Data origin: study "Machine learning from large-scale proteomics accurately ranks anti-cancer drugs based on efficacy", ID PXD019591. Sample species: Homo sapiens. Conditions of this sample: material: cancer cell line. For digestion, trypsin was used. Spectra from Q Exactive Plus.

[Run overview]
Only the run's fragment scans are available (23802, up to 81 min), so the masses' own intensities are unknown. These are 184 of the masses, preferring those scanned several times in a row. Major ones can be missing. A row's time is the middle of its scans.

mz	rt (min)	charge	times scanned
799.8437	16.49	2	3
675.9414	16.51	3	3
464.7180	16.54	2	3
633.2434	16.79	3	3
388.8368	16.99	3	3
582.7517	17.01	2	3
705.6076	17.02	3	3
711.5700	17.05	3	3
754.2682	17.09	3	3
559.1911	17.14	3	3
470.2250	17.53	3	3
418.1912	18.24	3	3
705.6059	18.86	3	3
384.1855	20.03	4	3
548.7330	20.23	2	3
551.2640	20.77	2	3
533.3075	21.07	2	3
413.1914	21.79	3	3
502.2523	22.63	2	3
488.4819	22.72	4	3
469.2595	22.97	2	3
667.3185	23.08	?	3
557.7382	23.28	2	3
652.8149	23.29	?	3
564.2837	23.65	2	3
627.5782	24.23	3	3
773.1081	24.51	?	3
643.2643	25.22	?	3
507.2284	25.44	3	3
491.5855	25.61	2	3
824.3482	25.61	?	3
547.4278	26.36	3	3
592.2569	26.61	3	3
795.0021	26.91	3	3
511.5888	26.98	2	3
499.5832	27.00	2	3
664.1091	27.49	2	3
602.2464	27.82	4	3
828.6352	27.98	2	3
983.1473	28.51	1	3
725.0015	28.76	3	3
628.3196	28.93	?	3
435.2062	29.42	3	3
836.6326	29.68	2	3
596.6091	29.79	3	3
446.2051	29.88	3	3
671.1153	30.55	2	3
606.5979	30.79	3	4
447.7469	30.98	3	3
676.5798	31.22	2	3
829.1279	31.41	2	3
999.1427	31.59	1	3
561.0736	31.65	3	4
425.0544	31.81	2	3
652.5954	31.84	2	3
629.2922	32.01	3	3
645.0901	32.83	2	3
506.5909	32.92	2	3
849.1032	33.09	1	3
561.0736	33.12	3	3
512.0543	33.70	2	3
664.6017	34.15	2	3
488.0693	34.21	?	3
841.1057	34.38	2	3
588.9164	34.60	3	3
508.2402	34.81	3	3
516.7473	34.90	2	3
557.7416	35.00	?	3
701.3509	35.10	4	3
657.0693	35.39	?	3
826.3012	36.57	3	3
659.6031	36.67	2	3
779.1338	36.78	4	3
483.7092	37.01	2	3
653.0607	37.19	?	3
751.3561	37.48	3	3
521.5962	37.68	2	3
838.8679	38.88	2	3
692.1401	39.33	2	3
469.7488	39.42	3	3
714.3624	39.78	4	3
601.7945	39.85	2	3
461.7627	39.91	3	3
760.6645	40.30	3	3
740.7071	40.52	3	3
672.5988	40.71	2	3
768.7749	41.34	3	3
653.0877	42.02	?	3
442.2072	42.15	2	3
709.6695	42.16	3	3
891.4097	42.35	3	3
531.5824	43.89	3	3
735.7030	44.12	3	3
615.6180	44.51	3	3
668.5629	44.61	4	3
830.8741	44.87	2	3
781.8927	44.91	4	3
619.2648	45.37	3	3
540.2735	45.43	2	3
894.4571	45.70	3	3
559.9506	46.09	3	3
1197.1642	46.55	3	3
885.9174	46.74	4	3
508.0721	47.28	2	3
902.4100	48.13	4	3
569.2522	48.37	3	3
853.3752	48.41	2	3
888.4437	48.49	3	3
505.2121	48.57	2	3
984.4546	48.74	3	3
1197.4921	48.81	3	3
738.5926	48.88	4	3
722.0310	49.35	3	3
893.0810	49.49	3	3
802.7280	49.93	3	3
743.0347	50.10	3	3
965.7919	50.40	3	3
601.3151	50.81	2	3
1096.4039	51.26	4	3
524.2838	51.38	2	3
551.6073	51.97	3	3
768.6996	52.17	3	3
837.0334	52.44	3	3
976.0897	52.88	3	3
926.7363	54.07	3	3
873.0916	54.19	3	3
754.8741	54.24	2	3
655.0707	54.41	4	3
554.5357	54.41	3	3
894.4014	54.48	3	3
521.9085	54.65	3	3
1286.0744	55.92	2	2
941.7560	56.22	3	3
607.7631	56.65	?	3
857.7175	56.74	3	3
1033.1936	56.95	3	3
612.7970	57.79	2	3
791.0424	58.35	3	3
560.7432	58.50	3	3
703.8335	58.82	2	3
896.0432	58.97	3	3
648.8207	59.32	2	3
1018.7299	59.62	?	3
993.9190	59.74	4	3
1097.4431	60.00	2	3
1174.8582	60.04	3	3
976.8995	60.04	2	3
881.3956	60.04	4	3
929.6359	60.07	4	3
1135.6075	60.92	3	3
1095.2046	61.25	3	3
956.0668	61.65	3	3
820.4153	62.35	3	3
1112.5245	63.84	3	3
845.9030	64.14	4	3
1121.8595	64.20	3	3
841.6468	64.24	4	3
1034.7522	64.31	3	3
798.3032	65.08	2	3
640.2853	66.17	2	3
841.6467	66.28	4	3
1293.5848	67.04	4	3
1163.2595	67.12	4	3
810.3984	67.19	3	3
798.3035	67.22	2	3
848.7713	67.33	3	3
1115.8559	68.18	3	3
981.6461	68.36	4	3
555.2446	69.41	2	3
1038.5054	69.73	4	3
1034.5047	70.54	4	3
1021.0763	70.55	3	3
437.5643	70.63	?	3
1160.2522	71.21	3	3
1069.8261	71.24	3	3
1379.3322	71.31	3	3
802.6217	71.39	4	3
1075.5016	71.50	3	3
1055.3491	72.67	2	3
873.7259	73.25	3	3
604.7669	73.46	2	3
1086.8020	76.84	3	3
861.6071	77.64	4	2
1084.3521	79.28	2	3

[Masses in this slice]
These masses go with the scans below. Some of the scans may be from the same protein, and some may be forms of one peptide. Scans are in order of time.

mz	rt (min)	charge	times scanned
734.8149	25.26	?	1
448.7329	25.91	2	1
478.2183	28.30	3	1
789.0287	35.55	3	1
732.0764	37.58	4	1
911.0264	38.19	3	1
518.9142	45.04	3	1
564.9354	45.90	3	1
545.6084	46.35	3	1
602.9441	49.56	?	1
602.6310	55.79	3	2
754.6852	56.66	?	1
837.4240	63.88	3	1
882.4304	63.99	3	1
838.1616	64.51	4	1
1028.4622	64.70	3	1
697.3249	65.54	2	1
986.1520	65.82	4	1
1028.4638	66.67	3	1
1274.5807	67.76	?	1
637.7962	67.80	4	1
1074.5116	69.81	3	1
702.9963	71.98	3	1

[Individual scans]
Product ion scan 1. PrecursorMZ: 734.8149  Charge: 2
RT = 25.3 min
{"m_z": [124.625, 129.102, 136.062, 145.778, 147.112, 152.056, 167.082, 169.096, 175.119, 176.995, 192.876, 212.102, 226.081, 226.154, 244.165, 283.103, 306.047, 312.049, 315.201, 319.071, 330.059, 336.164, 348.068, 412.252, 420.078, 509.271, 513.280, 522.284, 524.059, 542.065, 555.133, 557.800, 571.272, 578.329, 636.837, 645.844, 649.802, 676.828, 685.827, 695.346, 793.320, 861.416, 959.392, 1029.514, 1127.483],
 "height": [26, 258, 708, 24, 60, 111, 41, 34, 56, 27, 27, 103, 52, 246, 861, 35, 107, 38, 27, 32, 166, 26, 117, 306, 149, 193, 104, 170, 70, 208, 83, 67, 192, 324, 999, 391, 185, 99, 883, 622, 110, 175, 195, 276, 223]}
Interpreted peaks:
  147.112 y1 +K
  244.165 y2 +P
  315.201 y3 +A
  412.252 y4 +P
  793.320 b7
  129.102 y1-H2O
  226.154 y2-H2O
  578.329 y6-H3PO4
  571.272 y10-H3PO4^2+
  212.102 b3-H2O
  695.346 b7-H3PO4
  959.392 b9-H3PO4
  1127.483 b11-H3PO4
  685.827 precursor-H3PO4^2+
  169.096 int. AP
Peptide: ASAPERT(ph)PS(ph)PAPK, probability 0.85; else AS(ph)APERTPS(ph)PAPK, probability 0.15
The fragments leave the site open.

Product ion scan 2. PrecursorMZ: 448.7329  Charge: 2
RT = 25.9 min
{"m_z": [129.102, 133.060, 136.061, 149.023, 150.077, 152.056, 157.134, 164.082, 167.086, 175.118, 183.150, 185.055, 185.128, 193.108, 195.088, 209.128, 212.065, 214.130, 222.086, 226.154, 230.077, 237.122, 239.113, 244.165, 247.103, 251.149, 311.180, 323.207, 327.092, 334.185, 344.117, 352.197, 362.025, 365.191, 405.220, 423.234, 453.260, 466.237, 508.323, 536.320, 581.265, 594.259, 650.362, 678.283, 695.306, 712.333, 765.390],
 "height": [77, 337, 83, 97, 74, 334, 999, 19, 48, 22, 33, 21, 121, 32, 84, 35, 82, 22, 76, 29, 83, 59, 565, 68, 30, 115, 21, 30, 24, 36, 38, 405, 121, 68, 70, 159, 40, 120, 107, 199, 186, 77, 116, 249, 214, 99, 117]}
Interpreted peaks:
  133.060 y1 +N
  247.103 y2 +N
  712.333 y6
  185.128 b2 +AI
  423.234 b4 +TH
  536.320 b5 +L
  650.362 b6 +N
  230.077 y2-NH3
  344.117 y3-NH3
  594.259 y5-NH3
  695.306 y6-NH3
  405.220 b4-H2O
  157.134 a2
  508.323 a5
  239.113 int. TH
  251.149 int. HL
  334.185 int. ITH-H2O
  352.197 int. ITH
  365.191 int. HLN
  466.237 int. THLN
Peptide: AITHLNNN, probability 0.98

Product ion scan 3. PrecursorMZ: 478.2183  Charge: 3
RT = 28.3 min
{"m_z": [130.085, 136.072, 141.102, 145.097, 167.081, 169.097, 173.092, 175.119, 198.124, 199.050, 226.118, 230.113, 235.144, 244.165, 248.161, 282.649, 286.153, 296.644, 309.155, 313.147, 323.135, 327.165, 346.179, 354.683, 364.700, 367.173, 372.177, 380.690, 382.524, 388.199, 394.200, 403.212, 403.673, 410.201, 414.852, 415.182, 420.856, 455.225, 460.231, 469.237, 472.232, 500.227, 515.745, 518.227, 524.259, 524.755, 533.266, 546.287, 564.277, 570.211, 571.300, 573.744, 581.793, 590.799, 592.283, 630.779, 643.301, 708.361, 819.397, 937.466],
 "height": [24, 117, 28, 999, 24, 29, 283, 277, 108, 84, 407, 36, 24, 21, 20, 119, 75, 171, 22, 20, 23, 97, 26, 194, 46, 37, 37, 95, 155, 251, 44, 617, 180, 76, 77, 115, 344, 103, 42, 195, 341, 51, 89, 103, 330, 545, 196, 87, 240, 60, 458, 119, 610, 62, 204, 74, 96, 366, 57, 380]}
Interpreted peaks:
  175.119 y1 +R
  403.212 y3 +PM
  570.211 y4 +S(ph)
  403.673 y6^2+ +HV
  518.227 y8^2+ +TQ
  630.779 y10^2+ +PQ
  420.856 y10^3+
  173.092 b2 +TA
  472.232 y4-H3PO4
  571.300 y5-H3PO4
  286.153 y5-H3PO4^2+
  708.361 y6-H3PO4
  354.683 y6-H3PO4^2+
  937.466 y8-H3PO4
  469.237 y8-H3PO4^2+
  533.266 y9-H3PO4^2+
  573.744 y9-NH3^2+
  581.793 y10-H3PO4^2+
  145.097 a2
  141.102 int. AP-CO
  169.097 int. AP
  198.124 int. PQ-CO
  226.118 int. PQ
  230.113 int. QT
  309.155 int. PQT-H2O
  327.165 int. PQT
  367.173 int. TQH
  455.225 int. PQTQ
  592.283 int. PQTQH
Peptide: TAPQTQHVS(ph)PMR, probability 0.99

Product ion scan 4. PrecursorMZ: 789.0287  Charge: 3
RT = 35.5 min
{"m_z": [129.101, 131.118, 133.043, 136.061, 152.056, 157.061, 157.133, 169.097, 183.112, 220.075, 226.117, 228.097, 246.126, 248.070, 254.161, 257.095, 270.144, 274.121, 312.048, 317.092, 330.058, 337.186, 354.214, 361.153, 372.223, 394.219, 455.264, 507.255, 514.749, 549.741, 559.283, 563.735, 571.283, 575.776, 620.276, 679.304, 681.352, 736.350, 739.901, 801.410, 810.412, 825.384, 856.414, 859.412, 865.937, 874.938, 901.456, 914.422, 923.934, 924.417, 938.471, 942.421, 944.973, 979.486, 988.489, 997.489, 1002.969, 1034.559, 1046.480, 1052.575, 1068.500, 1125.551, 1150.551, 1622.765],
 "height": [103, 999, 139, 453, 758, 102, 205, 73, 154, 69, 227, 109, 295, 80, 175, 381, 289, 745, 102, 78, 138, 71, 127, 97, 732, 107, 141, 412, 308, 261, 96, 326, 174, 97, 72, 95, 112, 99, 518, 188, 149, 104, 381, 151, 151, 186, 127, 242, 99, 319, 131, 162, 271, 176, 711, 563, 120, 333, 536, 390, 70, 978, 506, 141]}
Interpreted peaks:
  372.223 y3 +PQK
  825.384 y7
  938.471 y8 +I
  1150.551 y10 +PD
  575.776 y10^2+
  859.412 y15^2+
  923.934 y16^2+ +E
  1002.969 y18^2+ +SA
  1046.480 y19^2+ +S
  274.121 b2 +LC(cam)
  361.153 b3 +S
  129.101 y1-H2O
  354.214 y3-H2O
  455.264 y4-H3PO4
  1052.575 y10-H3PO4
  679.304 y12-NH3^2+
  810.412 y15-H3PO4^2+
  874.938 y16-H3PO4^2+
  997.489 y19-H3PO4^2+
  246.126 a2
  133.043 imm C(cam)
Peptide: LC(cam)SSAETLESHPDIGKST(ph)PQK, probability 0.80; else LC(cam)SSAETLESHPDIGKS(ph)TPQK, probability 0.10
The fragments leave the site open.

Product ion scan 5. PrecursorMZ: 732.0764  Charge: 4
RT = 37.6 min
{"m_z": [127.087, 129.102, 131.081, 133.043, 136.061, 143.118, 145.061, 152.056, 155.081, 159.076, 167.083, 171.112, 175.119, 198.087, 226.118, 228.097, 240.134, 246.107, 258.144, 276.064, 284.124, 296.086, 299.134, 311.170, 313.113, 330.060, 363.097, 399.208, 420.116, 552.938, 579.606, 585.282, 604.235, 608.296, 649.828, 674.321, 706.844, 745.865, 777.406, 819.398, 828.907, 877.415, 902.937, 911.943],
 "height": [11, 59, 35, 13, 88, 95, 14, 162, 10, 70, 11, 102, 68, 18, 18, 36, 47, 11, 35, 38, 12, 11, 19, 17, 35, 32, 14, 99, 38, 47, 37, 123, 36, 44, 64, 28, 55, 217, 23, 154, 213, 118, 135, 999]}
Interpreted peaks:
  175.119 y1 +R
  399.208 y3 +SH
  649.828 y11^2+
  706.844 y12^2+ +N
  828.907 y14^2+ +PF
  552.938 y14^3+
  171.112 b2 +VA
  258.144 b3 +S
  911.943 y16-H3PO4^2+
  240.134 b3-H2O
  311.170 b4-H2O
  143.118 a2
  127.087 int. PG-CO
  131.081 int. AS-CO
  145.061 int. GS
  155.081 int. PG
  159.076 int. AS
  228.097 int. SAS-H2O
  246.107 int. SAS
  276.064 int. C(cam)D
  363.097 int. SC(cam)D
  420.116 int. GSC(cam)D
  133.043 imm C(cam)
Peptide: VASASAGSC(cam)DVPS(ph)PFNHRPGSHLDSHR, probability 0.90

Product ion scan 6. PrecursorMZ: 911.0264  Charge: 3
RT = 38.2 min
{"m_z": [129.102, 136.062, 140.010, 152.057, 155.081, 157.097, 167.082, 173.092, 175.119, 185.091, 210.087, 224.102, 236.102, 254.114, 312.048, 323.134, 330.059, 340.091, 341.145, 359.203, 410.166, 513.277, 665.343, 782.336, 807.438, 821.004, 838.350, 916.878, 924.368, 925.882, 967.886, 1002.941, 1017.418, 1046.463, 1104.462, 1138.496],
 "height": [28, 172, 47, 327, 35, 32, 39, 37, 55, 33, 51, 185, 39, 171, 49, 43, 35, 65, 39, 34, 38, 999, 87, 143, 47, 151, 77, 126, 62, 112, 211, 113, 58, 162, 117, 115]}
Interpreted peaks:
  175.119 y1 +R
  359.203 y3 +PS
  513.277 y5 +PG
  838.350 y15^2+
  924.368 y17^2+ +GD
  967.886 y18^2+ +S
  1017.418 y19^2+ +V
  173.092 b2 +AT
  340.091 b3 +S(ph)
  155.081 b2-H2O
  157.097 int. PS-CO
  167.082 int. PS-H2O
  185.091 int. PS
Peptide: ATS(ph)PSSSVSGDFDDGHHSVST(ph)PGPSR, probability 0.40; else ATS(ph)PSSSVSGDFDDGHHS(ph)VSTPGPSR, probability 0.25; else ATS(ph)PSSSVSGDFDDGHHSVS(ph)TPGPSR, probability 0.15; else another sequence or form, probability 0.20
The fragments leave the site open.

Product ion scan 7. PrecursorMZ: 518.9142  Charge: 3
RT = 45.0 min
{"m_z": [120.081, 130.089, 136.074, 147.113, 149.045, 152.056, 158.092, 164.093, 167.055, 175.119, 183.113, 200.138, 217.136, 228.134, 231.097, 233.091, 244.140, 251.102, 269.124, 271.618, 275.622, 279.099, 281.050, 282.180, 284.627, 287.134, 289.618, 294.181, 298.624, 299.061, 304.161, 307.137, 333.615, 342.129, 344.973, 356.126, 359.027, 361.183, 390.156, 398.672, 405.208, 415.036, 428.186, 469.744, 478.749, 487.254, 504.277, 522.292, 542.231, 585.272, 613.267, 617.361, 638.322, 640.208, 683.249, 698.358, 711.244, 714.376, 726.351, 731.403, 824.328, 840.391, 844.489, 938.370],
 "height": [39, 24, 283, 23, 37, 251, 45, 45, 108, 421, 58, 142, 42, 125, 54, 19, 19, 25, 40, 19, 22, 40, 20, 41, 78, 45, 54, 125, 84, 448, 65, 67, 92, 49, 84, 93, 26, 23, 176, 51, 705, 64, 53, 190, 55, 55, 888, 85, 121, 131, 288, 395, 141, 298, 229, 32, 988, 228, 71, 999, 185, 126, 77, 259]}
Interpreted peaks:
  175.119 y1 +R
  304.161 y2 +E
  405.208 y3 +T
  504.277 y4 +V
  617.361 y5 +L
  731.403 y6 +N
  844.489 y7 +L
  244.140 b2 +SR
  640.208 b5 +S(ph)DN
  711.244 b6 +A
  356.126 b6^2+
  824.328 b7 +L
  938.370 b8 +N
  158.092 y1-NH3
  287.134 y2-NH3
  487.254 y4-NH3
  714.376 y6-NH3
  428.186 b4-H3PO4
  542.231 b5-H3PO4
  271.618 b5-H3PO4^2+
  613.267 b6-H3PO4
  307.137 b6-H3PO4^2+
  726.351 b7-H3PO4
  840.391 b8-H3PO4
  683.249 a6
  200.138 int. LN-CO
  228.134 int. LN
  231.097 int. TE
Peptide: SRS(ph)DNALNLVTER, probability 0.95

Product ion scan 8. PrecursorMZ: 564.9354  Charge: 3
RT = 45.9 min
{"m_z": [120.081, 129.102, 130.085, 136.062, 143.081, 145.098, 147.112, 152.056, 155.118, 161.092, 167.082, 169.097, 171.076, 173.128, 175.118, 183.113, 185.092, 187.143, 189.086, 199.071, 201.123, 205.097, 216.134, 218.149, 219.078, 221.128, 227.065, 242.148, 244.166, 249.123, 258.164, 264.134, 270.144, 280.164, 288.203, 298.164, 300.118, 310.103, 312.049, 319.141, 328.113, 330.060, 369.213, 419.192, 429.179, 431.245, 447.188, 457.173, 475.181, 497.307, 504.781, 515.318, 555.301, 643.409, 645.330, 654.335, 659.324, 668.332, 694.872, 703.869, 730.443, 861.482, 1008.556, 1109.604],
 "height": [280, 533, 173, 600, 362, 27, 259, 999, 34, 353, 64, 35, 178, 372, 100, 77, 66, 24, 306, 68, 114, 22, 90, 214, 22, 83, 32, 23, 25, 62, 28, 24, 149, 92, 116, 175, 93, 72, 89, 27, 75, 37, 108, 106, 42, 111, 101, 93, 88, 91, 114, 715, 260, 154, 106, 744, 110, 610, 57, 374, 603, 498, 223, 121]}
Interpreted peaks:
  147.112 y1 +K
  218.149 y2 +A
  515.318 y5 +PSI
  258.164 y5^2+
  643.409 y6 +K
  730.443 y7 +S
  861.482 y8 +M
  431.245 y8^2+
  1008.556 y9 +F
  504.781 y9^2+
  1109.604 y10 +T
  555.301 y10^2+
  189.086 b2 +ST
  129.102 y1-H2O
  130.085 y1-NH3
  201.123 y2-NH3
  497.307 y5-H2O
  654.335 y12-H3PO4^2+
  703.869 y13-H3PO4^2+
  171.076 b2-H2O
  270.144 b3-H2O
  161.092 a2
  167.082 int. PS-H2O
  185.092 int. PS
  216.134 int. SK
  219.078 int. MS
  221.128 int. TF-CO
  249.123 int. TF
  369.213 int. PSIA
  120.081 imm F
Peptide: STVS(ph)ETFMSKPSIAK, probability 0.99

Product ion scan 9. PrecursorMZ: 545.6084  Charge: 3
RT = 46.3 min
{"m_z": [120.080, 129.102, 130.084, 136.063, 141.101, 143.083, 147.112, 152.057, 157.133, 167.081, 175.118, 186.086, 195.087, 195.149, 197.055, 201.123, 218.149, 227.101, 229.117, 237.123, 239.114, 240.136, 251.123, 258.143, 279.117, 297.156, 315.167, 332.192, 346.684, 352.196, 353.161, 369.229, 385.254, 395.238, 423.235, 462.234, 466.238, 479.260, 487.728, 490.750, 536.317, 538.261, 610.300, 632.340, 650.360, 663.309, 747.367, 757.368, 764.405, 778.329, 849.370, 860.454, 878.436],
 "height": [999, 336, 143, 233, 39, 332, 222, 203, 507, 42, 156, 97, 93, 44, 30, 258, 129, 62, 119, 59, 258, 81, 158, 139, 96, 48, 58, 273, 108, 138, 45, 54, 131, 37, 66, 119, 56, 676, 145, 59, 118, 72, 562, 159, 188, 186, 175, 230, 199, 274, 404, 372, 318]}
Relative to scan 2, this peptide measures about 738.35 Da heavier. The peaks in common include scan 2's b4, b5 and b6.
Interpreted peaks:
  147.112 y1 +K
  332.192 y3 +GQ
  479.260 y4 +F
  240.136 y4^2+
  610.300 y5 +M
  757.368 y6 +F
  423.235 b4
  536.317 b5 +L
  650.360 b6 +N
  764.405 b7 +N
  129.102 y1-H2O
  130.084 y1-NH3
  258.143 y2-NH3
  315.167 y3-NH3
  462.234 y4-NH3
  157.133 a2
  395.238 a4
  186.086 int. GQ
  239.114 int. TH
  251.123 int. FM-CO
  279.117 int. FM
  352.196 int. ITH
  466.238 int. THLN
  120.080 imm F
Peptide: AITHLNNNFMFGQK, probability 0.99

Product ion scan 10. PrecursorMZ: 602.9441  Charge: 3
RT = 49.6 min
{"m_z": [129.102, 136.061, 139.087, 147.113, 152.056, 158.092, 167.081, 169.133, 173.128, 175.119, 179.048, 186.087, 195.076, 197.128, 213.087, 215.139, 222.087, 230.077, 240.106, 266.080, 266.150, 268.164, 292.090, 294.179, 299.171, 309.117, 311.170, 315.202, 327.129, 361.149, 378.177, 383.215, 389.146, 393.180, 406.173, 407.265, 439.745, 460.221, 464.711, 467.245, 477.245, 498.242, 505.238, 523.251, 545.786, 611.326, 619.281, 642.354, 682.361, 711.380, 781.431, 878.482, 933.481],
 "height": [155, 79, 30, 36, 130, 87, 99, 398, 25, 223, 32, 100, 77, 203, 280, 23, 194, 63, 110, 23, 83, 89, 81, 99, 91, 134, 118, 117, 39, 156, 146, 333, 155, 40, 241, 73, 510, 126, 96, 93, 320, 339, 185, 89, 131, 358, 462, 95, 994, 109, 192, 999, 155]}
Interpreted peaks:
  175.119 y1 +R
  383.215 y3 +AH
  498.242 y4 +D
  611.326 y5 +L
  682.361 y6 +A
  781.431 y7 +V
  878.482 y8 +P
  439.745 y8^2+
  545.786 y10^2+ +PD
  158.092 y1-NH3
  222.087 b2-H2O
  309.117 b3-H3PO4
  406.173 b4-H3PO4
  505.238 b5-H3PO4
  619.281 b6-H3PO4
  169.133 int. PV-CO
  197.128 int. PV
  213.087 int. PD
  268.164 int. PVA
  311.170 int. PVN
  327.129 int. NPD
  523.251 int. PVNPD
Peptide: (pyro)-QQS(ph)PVNPDPVALDAHR, probability 0.99

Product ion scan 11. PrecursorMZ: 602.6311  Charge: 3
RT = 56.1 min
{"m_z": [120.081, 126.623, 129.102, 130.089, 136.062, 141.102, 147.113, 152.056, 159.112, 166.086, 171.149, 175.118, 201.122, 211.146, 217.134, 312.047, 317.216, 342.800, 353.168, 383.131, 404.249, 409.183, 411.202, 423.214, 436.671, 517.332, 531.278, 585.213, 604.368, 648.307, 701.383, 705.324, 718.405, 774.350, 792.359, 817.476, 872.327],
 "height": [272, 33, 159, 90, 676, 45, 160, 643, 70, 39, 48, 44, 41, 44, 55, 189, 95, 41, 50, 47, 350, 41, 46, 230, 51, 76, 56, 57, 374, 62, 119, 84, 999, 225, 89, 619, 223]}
Interpreted peaks:
  147.113 y1 +K
  317.216 y3 +GL
  159.112 y3^2+
  404.249 y4 +S
  517.332 y5 +L
  604.368 y6 +S
  718.405 y7 +N
  817.476 y8 +V
  409.183 b4
  129.102 y1-H2O
  701.383 y7-NH3
  648.307 b7-H3PO4
  705.324 b8-H3PO4
  353.168 b8-H3PO4^2+
  792.359 b9-H3PO4
  872.327 b9-H2O
  436.671 b9-H2O^2+
  201.122 int. SL
Peptide: SSPHGS(ph)LGSVVNSLSGLK, probability 0.50; else SS(ph)PHGSLGSVVNSLSGLK, probability 0.40; else S(ph)SPHGSLGSVVNSLSGLK, probability 0.05
The fragments leave the site open.

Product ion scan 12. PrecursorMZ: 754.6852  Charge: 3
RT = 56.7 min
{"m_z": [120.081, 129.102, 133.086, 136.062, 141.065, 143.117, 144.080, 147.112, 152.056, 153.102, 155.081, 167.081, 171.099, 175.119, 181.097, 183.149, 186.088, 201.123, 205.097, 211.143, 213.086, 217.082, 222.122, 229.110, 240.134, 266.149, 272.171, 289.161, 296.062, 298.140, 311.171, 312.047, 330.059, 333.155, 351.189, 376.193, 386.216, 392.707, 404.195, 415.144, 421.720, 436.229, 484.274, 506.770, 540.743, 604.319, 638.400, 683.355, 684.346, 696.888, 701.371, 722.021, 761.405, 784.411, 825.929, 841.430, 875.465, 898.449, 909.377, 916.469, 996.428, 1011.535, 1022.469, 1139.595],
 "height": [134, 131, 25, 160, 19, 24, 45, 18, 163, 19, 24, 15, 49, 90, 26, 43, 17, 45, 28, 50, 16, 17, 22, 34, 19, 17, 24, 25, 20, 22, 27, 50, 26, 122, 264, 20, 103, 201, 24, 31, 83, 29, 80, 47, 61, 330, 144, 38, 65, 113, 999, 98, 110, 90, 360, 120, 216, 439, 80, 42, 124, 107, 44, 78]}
Interpreted peaks:
  175.119 y1 +R
  272.171 y2 +P
  386.216 y3 +N
  696.888 y13^2+
  761.405 y14^2+ +E
  825.929 y15^2+ +E
  875.465 y16^2+ +V
  217.082 b2 +SE
  415.144 b4-H3PO4
  722.021 precursor-H3PO4^3+
Peptide: SES(ph)EVEEAAAIIAQRPDNPR, probability 0.70; else S(ph)ESEVEEAAAIIAQRPDNPR, probability 0.20
The fragments leave the site open.

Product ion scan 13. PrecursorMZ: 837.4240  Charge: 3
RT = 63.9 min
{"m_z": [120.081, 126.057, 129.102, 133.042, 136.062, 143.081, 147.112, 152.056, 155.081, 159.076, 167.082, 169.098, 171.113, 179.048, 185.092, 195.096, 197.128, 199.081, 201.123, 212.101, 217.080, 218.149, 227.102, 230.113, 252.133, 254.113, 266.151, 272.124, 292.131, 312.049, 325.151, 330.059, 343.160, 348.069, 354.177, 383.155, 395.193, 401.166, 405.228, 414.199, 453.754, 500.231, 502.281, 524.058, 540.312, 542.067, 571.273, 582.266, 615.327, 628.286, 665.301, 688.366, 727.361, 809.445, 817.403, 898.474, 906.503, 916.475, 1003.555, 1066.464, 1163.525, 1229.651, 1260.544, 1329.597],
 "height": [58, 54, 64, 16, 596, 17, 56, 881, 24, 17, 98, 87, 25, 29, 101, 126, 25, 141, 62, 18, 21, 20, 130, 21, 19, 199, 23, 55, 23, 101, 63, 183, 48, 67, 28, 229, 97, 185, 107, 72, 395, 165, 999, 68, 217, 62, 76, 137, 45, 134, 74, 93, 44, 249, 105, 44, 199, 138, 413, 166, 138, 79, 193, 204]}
Interpreted peaks:
  147.112 y1 +K
  218.149 y2 +A
  540.312 y5 +PPQ
  809.445 y8 +PAT
  405.228 y8^2+
  906.503 y9 +P
  453.754 y9^2+
  1003.555 y10 +P
  502.281 y10^2+
  1229.651 y12 +PE
  615.327 y12^2+
  201.123 b2 +TV
  129.102 y1-H2O
  688.366 b7-H3PO4
  817.403 b8-H3PO4
  916.475 b9-H3PO4
  266.151 int. PAP
  395.193 int. PAPE
  120.081 imm F
Peptide: TVSFS(ph)AIEVVPAPEPPPATPPQAK, probability 0.50; else TVS(ph)FSAIEVVPAPEPPPATPPQAK, probability 0.30; else T(ph)VSFSAIEVVPAPEPPPATPPQAK, probability 0.10
The fragments leave the site open.

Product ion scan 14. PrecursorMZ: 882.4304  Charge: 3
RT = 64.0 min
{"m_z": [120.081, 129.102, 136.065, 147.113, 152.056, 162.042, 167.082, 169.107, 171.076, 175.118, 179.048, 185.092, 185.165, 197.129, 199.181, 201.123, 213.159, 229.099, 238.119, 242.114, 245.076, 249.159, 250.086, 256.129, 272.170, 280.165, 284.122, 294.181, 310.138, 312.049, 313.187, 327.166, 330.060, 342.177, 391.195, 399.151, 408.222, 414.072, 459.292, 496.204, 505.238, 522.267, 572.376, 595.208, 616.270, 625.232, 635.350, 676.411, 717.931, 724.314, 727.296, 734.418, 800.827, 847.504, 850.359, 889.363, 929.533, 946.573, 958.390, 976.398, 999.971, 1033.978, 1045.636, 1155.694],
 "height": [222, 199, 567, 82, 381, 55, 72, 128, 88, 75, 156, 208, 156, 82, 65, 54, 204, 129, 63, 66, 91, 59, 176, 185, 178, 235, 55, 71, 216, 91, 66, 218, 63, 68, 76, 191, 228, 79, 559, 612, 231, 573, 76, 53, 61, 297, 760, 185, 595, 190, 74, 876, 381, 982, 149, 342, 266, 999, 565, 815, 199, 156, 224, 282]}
Interpreted peaks:
  147.113 y1 +K
  294.181 y2 +F
  408.222 y3 +N
  522.267 y4 +N
  635.350 y5 +L
  734.418 y6 +V
  847.504 y7 +I
  946.573 y8 +V
  1045.636 y9 +V
  616.270 b5
  889.363 b8 +GTD
  976.398 b9 +S
  800.827 b15^2+
  850.359 b16^2+ +V
  129.102 y1-H2O
  391.195 y3-NH3
  505.238 y4-NH3
  929.533 y8-NH3
  958.390 b9-H2O
  727.296 b14-H2O^2+
  249.159 a2
  167.082 int. SP-H2O
  185.092 int. SP
  185.165 int. VI-CO
  213.159 int. VI
  245.076 int. DE
  284.122 int. PDA
  310.138 int. PPD
  342.177 int. LNN
  399.151 int. PDAD
  496.204 int. PPDAD
  120.081 imm F
Peptide: IYSHDGTDSPPDADEVVIVLNNFK, probability 0.99

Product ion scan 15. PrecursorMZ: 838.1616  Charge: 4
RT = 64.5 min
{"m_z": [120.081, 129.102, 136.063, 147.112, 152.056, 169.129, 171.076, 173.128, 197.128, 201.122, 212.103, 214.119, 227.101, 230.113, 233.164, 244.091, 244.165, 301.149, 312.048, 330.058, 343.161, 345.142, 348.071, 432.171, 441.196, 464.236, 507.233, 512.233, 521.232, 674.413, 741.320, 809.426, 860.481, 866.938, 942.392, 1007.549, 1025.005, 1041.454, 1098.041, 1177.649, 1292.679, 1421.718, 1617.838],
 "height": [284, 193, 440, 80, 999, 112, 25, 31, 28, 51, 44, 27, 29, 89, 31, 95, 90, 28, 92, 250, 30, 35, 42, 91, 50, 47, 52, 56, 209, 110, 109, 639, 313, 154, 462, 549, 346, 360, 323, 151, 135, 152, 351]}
Interpreted peaks:
  147.112 y1 +K
  674.413 y6
  860.481 y8 +GE
  1007.549 y9 +F
  1177.649 y11 +AV
  1292.679 y12 +D
  1421.718 y13 +E
  1617.838 y15 +PV
  809.426 y15^2+
  866.938 y16^2+ +D
  1025.005 y19^2+ +STQ
  741.320 b7
  942.392 b9 +SN
  1041.454 b10 +V
  521.232 b10^2+
  129.102 y1-H2O
  512.233 b10-H2O^2+
  173.128 int. SI-CO
  197.128 int. PV
  201.122 int. SI
  212.103 int. TQ-H2O
  214.119 int. NV
  230.113 int. TQ
  244.091 int. QD
  301.149 int. SNV
  345.142 int. TQD
  432.171 int. STQD
  441.196 int. DPVE
  120.081 imm F
Peptide: KSS(ph)TGSISNVLFSTQDPVEDAVFGEATNLKK, probability 0.30; else KS(ph)STGSISNVLFSTQDPVEDAVFGEATNLKK, probability 0.30; else KSSTGS(ph)ISNVLFSTQDPVEDAVFGEATNLKK, probability 0.15; else KSST(ph)GSISNVLFSTQDPVEDAVFGEATNLKK, probability 0.15; else another sequence or form, probability 0.10
The fragments leave the site open.

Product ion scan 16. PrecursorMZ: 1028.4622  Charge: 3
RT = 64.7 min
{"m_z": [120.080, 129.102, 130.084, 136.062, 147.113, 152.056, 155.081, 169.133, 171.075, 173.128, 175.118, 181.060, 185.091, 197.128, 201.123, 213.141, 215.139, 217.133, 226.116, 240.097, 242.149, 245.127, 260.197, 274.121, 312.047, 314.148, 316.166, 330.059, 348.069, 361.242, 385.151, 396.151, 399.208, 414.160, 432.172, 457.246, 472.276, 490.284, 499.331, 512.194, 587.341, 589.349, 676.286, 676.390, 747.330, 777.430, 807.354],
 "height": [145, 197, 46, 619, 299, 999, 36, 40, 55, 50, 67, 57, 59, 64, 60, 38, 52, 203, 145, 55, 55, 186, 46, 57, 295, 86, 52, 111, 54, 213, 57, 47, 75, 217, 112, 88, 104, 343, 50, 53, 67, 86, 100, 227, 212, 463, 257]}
Interpreted peaks:
  147.113 y1 +K
  260.197 y2 +L
  361.242 y3 +T
  490.284 y4 +E
  589.349 y5 +V
  676.390 y6 +S
  777.430 y7 +T
  432.172 b4
  676.286 b6 +PF
  747.330 b7 +A
  129.102 y1-H2O
  130.084 y1-NH3
  472.276 y4-H2O
  414.160 b4-H2O
  512.194 b5-NH3
  316.166 int. PFA
  120.080 imm F
Peptide: QSTDPFATSSTDPFSAANNS(ph)SITSVETLK, probability 0.40; else QSTDPFATSSTDPFSAANNSS(ph)ITSVETLK, probability 0.30; else QSTDPFATSSTDPFS(ph)AANNSSITSVETLK, probability 0.05; else another sequence or form, probability 0.25
The fragments leave the site open.

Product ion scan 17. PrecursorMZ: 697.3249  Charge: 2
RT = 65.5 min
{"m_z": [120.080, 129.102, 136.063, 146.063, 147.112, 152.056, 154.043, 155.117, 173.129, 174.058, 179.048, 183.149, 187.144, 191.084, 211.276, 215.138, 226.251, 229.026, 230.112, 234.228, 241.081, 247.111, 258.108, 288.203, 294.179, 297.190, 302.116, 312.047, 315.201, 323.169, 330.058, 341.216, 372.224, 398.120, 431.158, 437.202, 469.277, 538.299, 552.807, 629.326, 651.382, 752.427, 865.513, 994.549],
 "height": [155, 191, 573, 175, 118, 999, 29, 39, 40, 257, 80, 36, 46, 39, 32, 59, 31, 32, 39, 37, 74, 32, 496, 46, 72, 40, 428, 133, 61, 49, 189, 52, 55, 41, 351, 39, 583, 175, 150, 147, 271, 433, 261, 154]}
Interpreted peaks:
  147.112 y1 +K
  315.201 y3 +PA
  372.224 y4 +G
  469.277 y5 +P
  174.058 b1 +(ac)-M
  302.116 b2 +Q
  431.158 b3 +E
  129.102 y1-H2O
  297.190 y3-H2O
  538.299 y6-H3PO4
  651.382 y7-H3PO4
  752.427 y8-H3PO4
  865.513 y9-H3PO4
  994.549 y10-H3PO4
  146.063 a1
  187.144 int. LT-CO
  215.138 int. LT
  230.112 int. QE-CO
  258.108 int. QE
  323.169 int. PGPA
Peptide: (ac)-MQELTLS(ph)PGPAK, probability 0.99

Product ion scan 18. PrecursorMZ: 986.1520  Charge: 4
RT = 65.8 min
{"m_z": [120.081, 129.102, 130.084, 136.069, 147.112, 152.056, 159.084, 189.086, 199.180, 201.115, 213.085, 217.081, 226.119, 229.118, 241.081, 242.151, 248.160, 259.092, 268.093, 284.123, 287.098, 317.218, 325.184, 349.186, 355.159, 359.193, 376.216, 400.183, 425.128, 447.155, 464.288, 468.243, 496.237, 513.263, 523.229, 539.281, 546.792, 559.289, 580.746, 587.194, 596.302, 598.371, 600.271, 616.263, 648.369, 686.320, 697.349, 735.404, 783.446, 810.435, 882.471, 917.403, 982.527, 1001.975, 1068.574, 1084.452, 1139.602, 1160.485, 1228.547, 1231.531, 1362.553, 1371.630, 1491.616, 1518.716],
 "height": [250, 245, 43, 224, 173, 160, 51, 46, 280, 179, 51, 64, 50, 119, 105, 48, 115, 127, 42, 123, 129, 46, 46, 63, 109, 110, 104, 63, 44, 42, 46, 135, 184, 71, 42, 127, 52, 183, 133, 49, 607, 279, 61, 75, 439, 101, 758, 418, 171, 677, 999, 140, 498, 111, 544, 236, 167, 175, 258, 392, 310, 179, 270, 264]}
Interpreted peaks:
  147.112 y1 +K
  248.160 y2 +T
  376.216 y3 +Q
  539.281 y4 +Y
  596.302 y5 +G
  697.349 y6 +T
  810.435 y7 +L
  982.527 y9 +TA
  559.289 b5
  917.403 b8 +END
  523.229 b9^2+ +Q
  1160.485 b10 +D
  580.746 b10^2+
  1231.531 b11 +A
  616.263 b11^2+
  1362.553 b12 +M
  1491.616 b13 +E
  129.102 y1-H2O
  130.084 y1-NH3
  359.193 y3-NH3
  546.792 y10-H2O^2+
  229.118 int. EV
  241.081 int. EE-H2O
  242.151 int. LQ
  259.092 int. EE
  447.155 int. DAME
Peptide: KGELMENDQDAMEYS(ph)S(ph)EEEEVDLQTALTGYQTK, probability 0.35; else KGELMENDQDAMEY(ph)S(ph)SEEEEVDLQTALTGYQTK, probability 0.25; else KGELMENDQDAMEY(ph)SS(ph)EEEEVDLQTALTGYQTK, probability 0.25; else another sequence or form, probability 0.15
The fragments leave the site open.

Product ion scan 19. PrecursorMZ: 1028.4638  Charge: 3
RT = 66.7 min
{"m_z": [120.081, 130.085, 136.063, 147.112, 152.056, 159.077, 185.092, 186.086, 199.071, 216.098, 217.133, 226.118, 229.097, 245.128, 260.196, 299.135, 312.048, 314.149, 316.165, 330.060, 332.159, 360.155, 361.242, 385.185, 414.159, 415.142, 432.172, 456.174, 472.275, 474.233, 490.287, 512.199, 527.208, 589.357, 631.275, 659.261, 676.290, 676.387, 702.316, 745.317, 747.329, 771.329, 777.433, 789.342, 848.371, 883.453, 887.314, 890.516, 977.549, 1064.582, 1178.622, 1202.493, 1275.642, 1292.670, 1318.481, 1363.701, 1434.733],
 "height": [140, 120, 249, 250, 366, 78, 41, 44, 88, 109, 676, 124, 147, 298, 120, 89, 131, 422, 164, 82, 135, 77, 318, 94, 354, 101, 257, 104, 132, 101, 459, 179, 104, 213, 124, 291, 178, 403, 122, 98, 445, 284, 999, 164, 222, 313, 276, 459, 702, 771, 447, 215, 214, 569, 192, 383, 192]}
Interpreted peaks:
  147.112 y1 +K
  260.196 y2 +L
  361.242 y3 +T
  490.287 y4 +E
  589.357 y5 +V
  676.387 y6 +S
  777.433 y7 +T
  890.516 y8 +I
  977.549 y9 +S
  1064.582 y10 +S
  1178.622 y11 +N
  1292.670 y12 +N
  1363.701 y13 +A
  1434.733 y14 +A
  883.453 y17^2+ +PFS
  216.098 b2 +QS
  432.172 b4 +TD
  676.290 b6 +PF
  747.329 b7 +A
  848.371 b8 +T
  1318.481 b12
  130.085 y1-NH3
  472.275 y4-H2O
  1275.642 y12-NH3
  199.071 b2-NH3
  299.135 b3-H2O
  414.159 b4-H2O
  415.142 b4-NH3
  512.199 b5-NH3
  659.261 b6-NH3
  159.077 int. SA
  186.086 int. AN
  217.133 int. PF-CO
  245.128 int. PF
  314.149 int. PFS-H2O
  316.165 int. PFA
  332.159 int. PFS
  360.155 int. DPF
  474.233 int. PFSAA
  120.081 imm F
Peptide: QSTDPFATS(ph)STDPFSAANNSSITSVETLK, probability 0.45; else QSTDPFATSS(ph)TDPFSAANNSSITSVETLK, probability 0.40; else QSTDPFATSST(ph)DPFSAANNSSITSVETLK, probability 0.10
The fragments leave the site open.

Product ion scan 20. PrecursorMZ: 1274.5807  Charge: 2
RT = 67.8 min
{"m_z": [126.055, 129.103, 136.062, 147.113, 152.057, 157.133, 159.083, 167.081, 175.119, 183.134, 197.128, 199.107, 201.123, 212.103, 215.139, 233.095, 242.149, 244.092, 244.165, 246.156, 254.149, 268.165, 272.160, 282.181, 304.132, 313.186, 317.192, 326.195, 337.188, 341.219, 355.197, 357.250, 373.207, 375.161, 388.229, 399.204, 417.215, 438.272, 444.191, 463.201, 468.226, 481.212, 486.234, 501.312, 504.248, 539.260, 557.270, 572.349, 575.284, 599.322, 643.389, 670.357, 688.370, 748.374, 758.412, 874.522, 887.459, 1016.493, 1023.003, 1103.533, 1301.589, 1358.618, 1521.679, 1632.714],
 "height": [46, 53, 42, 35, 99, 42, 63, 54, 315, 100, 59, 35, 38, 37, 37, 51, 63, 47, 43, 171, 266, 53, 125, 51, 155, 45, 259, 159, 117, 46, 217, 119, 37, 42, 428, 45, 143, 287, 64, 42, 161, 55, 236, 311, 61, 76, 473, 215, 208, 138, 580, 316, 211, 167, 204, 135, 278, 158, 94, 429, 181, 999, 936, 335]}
Interpreted peaks:
  175.119 y1 +R
  246.156 y2 +A
  317.192 y3 +A
  388.229 y4 +A
  501.312 y5 +L
  572.349 y6 +A
  643.389 y7 +A
  758.412 y8 +D
  887.459 y9 +E
  1016.493 y10 +E
  1103.533 y11 +S
  201.123 b2 +LS
  272.160 b3 +A
  688.370 b7
  1301.589 y13-H3PO4
  1358.618 y14-H3PO4
  1521.679 y15-H3PO4
  254.149 b3-H2O
  599.322 b6-H2O
  670.357 b7-H2O
  244.165 a3
  197.128 int. IT-H2O
  215.139 int. IT
  233.095 int. TM
  242.149 int. LQ
  304.132 int. TMA
  313.186 int. ALQ
  373.207 int. SAIT
  417.215 int. AITM
Peptide: LSAITMALQYGS(ph)ESEEDAALAAAR, probability 0.98

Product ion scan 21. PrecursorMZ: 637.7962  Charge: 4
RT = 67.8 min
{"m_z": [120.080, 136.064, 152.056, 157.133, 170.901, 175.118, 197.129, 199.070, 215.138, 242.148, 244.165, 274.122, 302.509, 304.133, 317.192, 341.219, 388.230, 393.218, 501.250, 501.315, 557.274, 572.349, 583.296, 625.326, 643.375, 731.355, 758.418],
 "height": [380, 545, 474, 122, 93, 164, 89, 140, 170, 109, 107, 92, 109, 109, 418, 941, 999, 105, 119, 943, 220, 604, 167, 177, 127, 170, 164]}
The same neutral mass as scan 20, in a different charge state and at about the same time. A modification may sit on another residue here, which would move the fragments between the two sites. Recurring here: that scan's y1, y3, y4, y5, y6 and y8.
Interpreted peaks:
  175.118 y1 +R
  317.192 y3 +AA
  388.230 y4 +A
  501.315 y5 +L
  572.349 y6 +A
  758.418 y8 +DA
  197.129 int. IT-H2O
  215.138 int. IT
  242.148 int. LQ
  304.133 int. TMA
Peptide: LS(ph)AITMALQYGSESEEDAALAAAR, probability 0.50; else LSAITMALQY(ph)GSESEEDAALAAAR, probability 0.10; else LSAIT(ph)MALQYGSESEEDAALAAAR, probability 0.10; else LSAITMALQYGSES(ph)EEDAALAAAR, probability 0.05; else another sequence or form, probability 0.25
The fragments leave the site open.

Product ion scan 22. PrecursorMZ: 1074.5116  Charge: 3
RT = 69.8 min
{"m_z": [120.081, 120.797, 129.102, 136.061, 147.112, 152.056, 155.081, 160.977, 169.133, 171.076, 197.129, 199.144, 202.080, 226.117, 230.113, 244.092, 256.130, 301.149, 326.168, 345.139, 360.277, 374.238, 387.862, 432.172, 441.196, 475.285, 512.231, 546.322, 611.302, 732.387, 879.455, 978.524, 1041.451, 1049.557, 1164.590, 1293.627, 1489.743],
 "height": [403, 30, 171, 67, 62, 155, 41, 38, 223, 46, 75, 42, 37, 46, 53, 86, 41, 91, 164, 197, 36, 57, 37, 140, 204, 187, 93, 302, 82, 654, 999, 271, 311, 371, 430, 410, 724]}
Interpreted peaks:
  147.112 y1 +K
  374.238 y3 +NL
  475.285 y4 +T
  546.322 y5 +A
  732.387 y7 +GE
  879.455 y8 +F
  978.524 y9 +V
  1049.557 y10 +A
  1164.590 y11 +D
  1293.627 y12 +E
  1489.743 y14 +PV
  1041.451 b10
  129.102 y1-H2O
  512.231 b10-H2O^2+
  169.133 int. PV-CO
  197.129 int. PV
  202.080 int. SN
  230.113 int. TQ
  244.092 int. QD
  301.149 int. SNV
  326.168 int. PVE
  345.139 int. TQD
  432.172 int. STQD
  441.196 int. DPVE
  611.302 int. PVEDAV
  120.081 imm F
Peptide: KSSTGS(ph)ISNVLFSTQDPVEDAVFGEATNLK, probability 0.20; else KSS(ph)TGSISNVLFSTQDPVEDAVFGEATNLK, probability 0.20; else KSSTGSIS(ph)NVLFSTQDPVEDAVFGEATNLK, probability 0.20; else KS(ph)STGSISNVLFSTQDPVEDAVFGEATNLK, probability 0.20; else another sequence or form, probability 0.20
The fragments leave the site open.

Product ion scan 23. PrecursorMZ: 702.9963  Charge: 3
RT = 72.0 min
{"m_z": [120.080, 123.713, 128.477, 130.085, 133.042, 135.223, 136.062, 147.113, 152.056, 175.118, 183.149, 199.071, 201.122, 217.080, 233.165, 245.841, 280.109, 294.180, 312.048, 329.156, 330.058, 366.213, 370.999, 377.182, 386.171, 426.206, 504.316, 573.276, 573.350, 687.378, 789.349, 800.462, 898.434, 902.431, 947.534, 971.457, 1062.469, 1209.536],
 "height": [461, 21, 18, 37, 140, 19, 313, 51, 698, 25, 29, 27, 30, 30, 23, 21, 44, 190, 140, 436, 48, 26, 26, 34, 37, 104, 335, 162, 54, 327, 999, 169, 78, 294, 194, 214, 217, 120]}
Interpreted peaks:
  147.113 y1 +K
  294.180 y2 +F
  504.316 y4 +PI
  898.434 y7 +LNS(ph)
  329.156 b3 +RGD
  426.206 b4 +P
  573.276 b5 +F
  789.349 b7 +TD
  902.431 b8 +L
  1062.469 b9 +C(cam)
  1209.536 b10 +F
  130.085 y1-NH3
  687.378 y6-H3PO4
  800.462 y7-H3PO4
  947.534 y8-H3PO4
  386.171 b7-H2O^2+
  199.071 int. TD-H2O
  217.080 int. TD
  120.080 imm F
  133.042 imm C(cam)
Peptide: RGDPFTDLC(cam)FLNS(ph)PIFK, probability 0.99

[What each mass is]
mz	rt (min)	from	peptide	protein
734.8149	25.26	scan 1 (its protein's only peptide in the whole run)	ASAPERT(ph)PS(ph)PAPK (site uncertain)	NSUN5P2 (or a close relative) (rests on one peptide)
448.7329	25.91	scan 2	AITHLNNN	HNRNPL
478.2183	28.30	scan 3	TAPQTQHVS(ph)PMR	EEF1D
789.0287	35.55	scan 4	LC(cam)SSAETLESHPDIGKST(ph)PQK (site uncertain)	NSD2
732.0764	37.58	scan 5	VASASAGSC(cam)DVPS(ph)PFNHRPGSHLDSHR	DBN1
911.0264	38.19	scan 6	ATS(ph)PSSSVSGDFDDGHHSVST(ph)PGPSR (only a guess)	PBRM1, if the peptide is right
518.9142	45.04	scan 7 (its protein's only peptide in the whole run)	SRS(ph)DNALNLVTER	PRICKLE1 (rests on one peptide)
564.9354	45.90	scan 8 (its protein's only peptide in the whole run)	STVS(ph)ETFMSKPSIAK	SRGAP2 (or a close relative) (rests on one peptide)
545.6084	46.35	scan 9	AITHLNNNFMFGQK	HNRNPL
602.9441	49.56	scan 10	(pyro)-QQS(ph)PVNPDPVALDAHR	RUNX1T1
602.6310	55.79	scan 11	SSPHGS(ph)LGSVVNSLSGLK (site uncertain)	DENND4C
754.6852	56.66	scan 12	SES(ph)EVEEAAAIIAQRPDNPR (site uncertain)	DBN1
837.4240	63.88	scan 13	TVSFS(ph)AIEVVPAPEPPPATPPQAK (site uncertain)	SETD1A
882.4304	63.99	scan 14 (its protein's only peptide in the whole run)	IYSHDGTDSPPDADEVVIVLNNFK	UGGT1 (rests on one peptide)
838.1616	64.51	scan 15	KSS(ph)TGSISNVLFSTQDPVEDAVFGEATNLKK (site uncertain)	DENND4C
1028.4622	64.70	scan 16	QSTDPFATSSTDPFSAANNS(ph)SITSVETLK (only a guess)	EPS15, if the peptide is right
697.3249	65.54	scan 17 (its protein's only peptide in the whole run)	(ac)-MQELTLS(ph)PGPAK	NAA80 (rests on one peptide)
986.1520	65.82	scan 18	KGELMENDQDAMEYS(ph)S(ph)EEEEVDLQTALTGYQTK (site uncertain)	DDX46
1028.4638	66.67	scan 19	QSTDPFATS(ph)STDPFSAANNSSITSVETLK (site uncertain)	EPS15
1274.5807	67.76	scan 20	LSAITMALQYGS(ph)ESEEDAALAAAR	PBRM1
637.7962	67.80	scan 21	LS(ph)AITMALQYGSESEEDAALAAAR (site uncertain)	PBRM1
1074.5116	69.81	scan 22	KSSTGS(ph)ISNVLFSTQDPVEDAVFGEATNLK (only a guess)	DENND4C, if the peptide is right
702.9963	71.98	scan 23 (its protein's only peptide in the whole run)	RGDPFTDLC(cam)FLNS(ph)PIFK	SGO1 (rests on one peptide)

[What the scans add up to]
- Scans 2 and 9: 2 peptides of Heterogeneous nuclear ribonucleoprotein L (HNRNPL, P14866). These scans cover residues 435-448 of its 589 residues.
- Scans 5 and 12: 2 peptides of Drebrin (DBN1, Q16643). These scans cover residues 272-291 and 300-326 of its 649 residues.
- Scans 11 and 15: 2 peptides of DENN domain-containing protein 4C (DENND4C, Q5VZ89). These scans cover residues 998-1028 and 1332-1349 of its 1909 residues. Scan 22 may belong here too.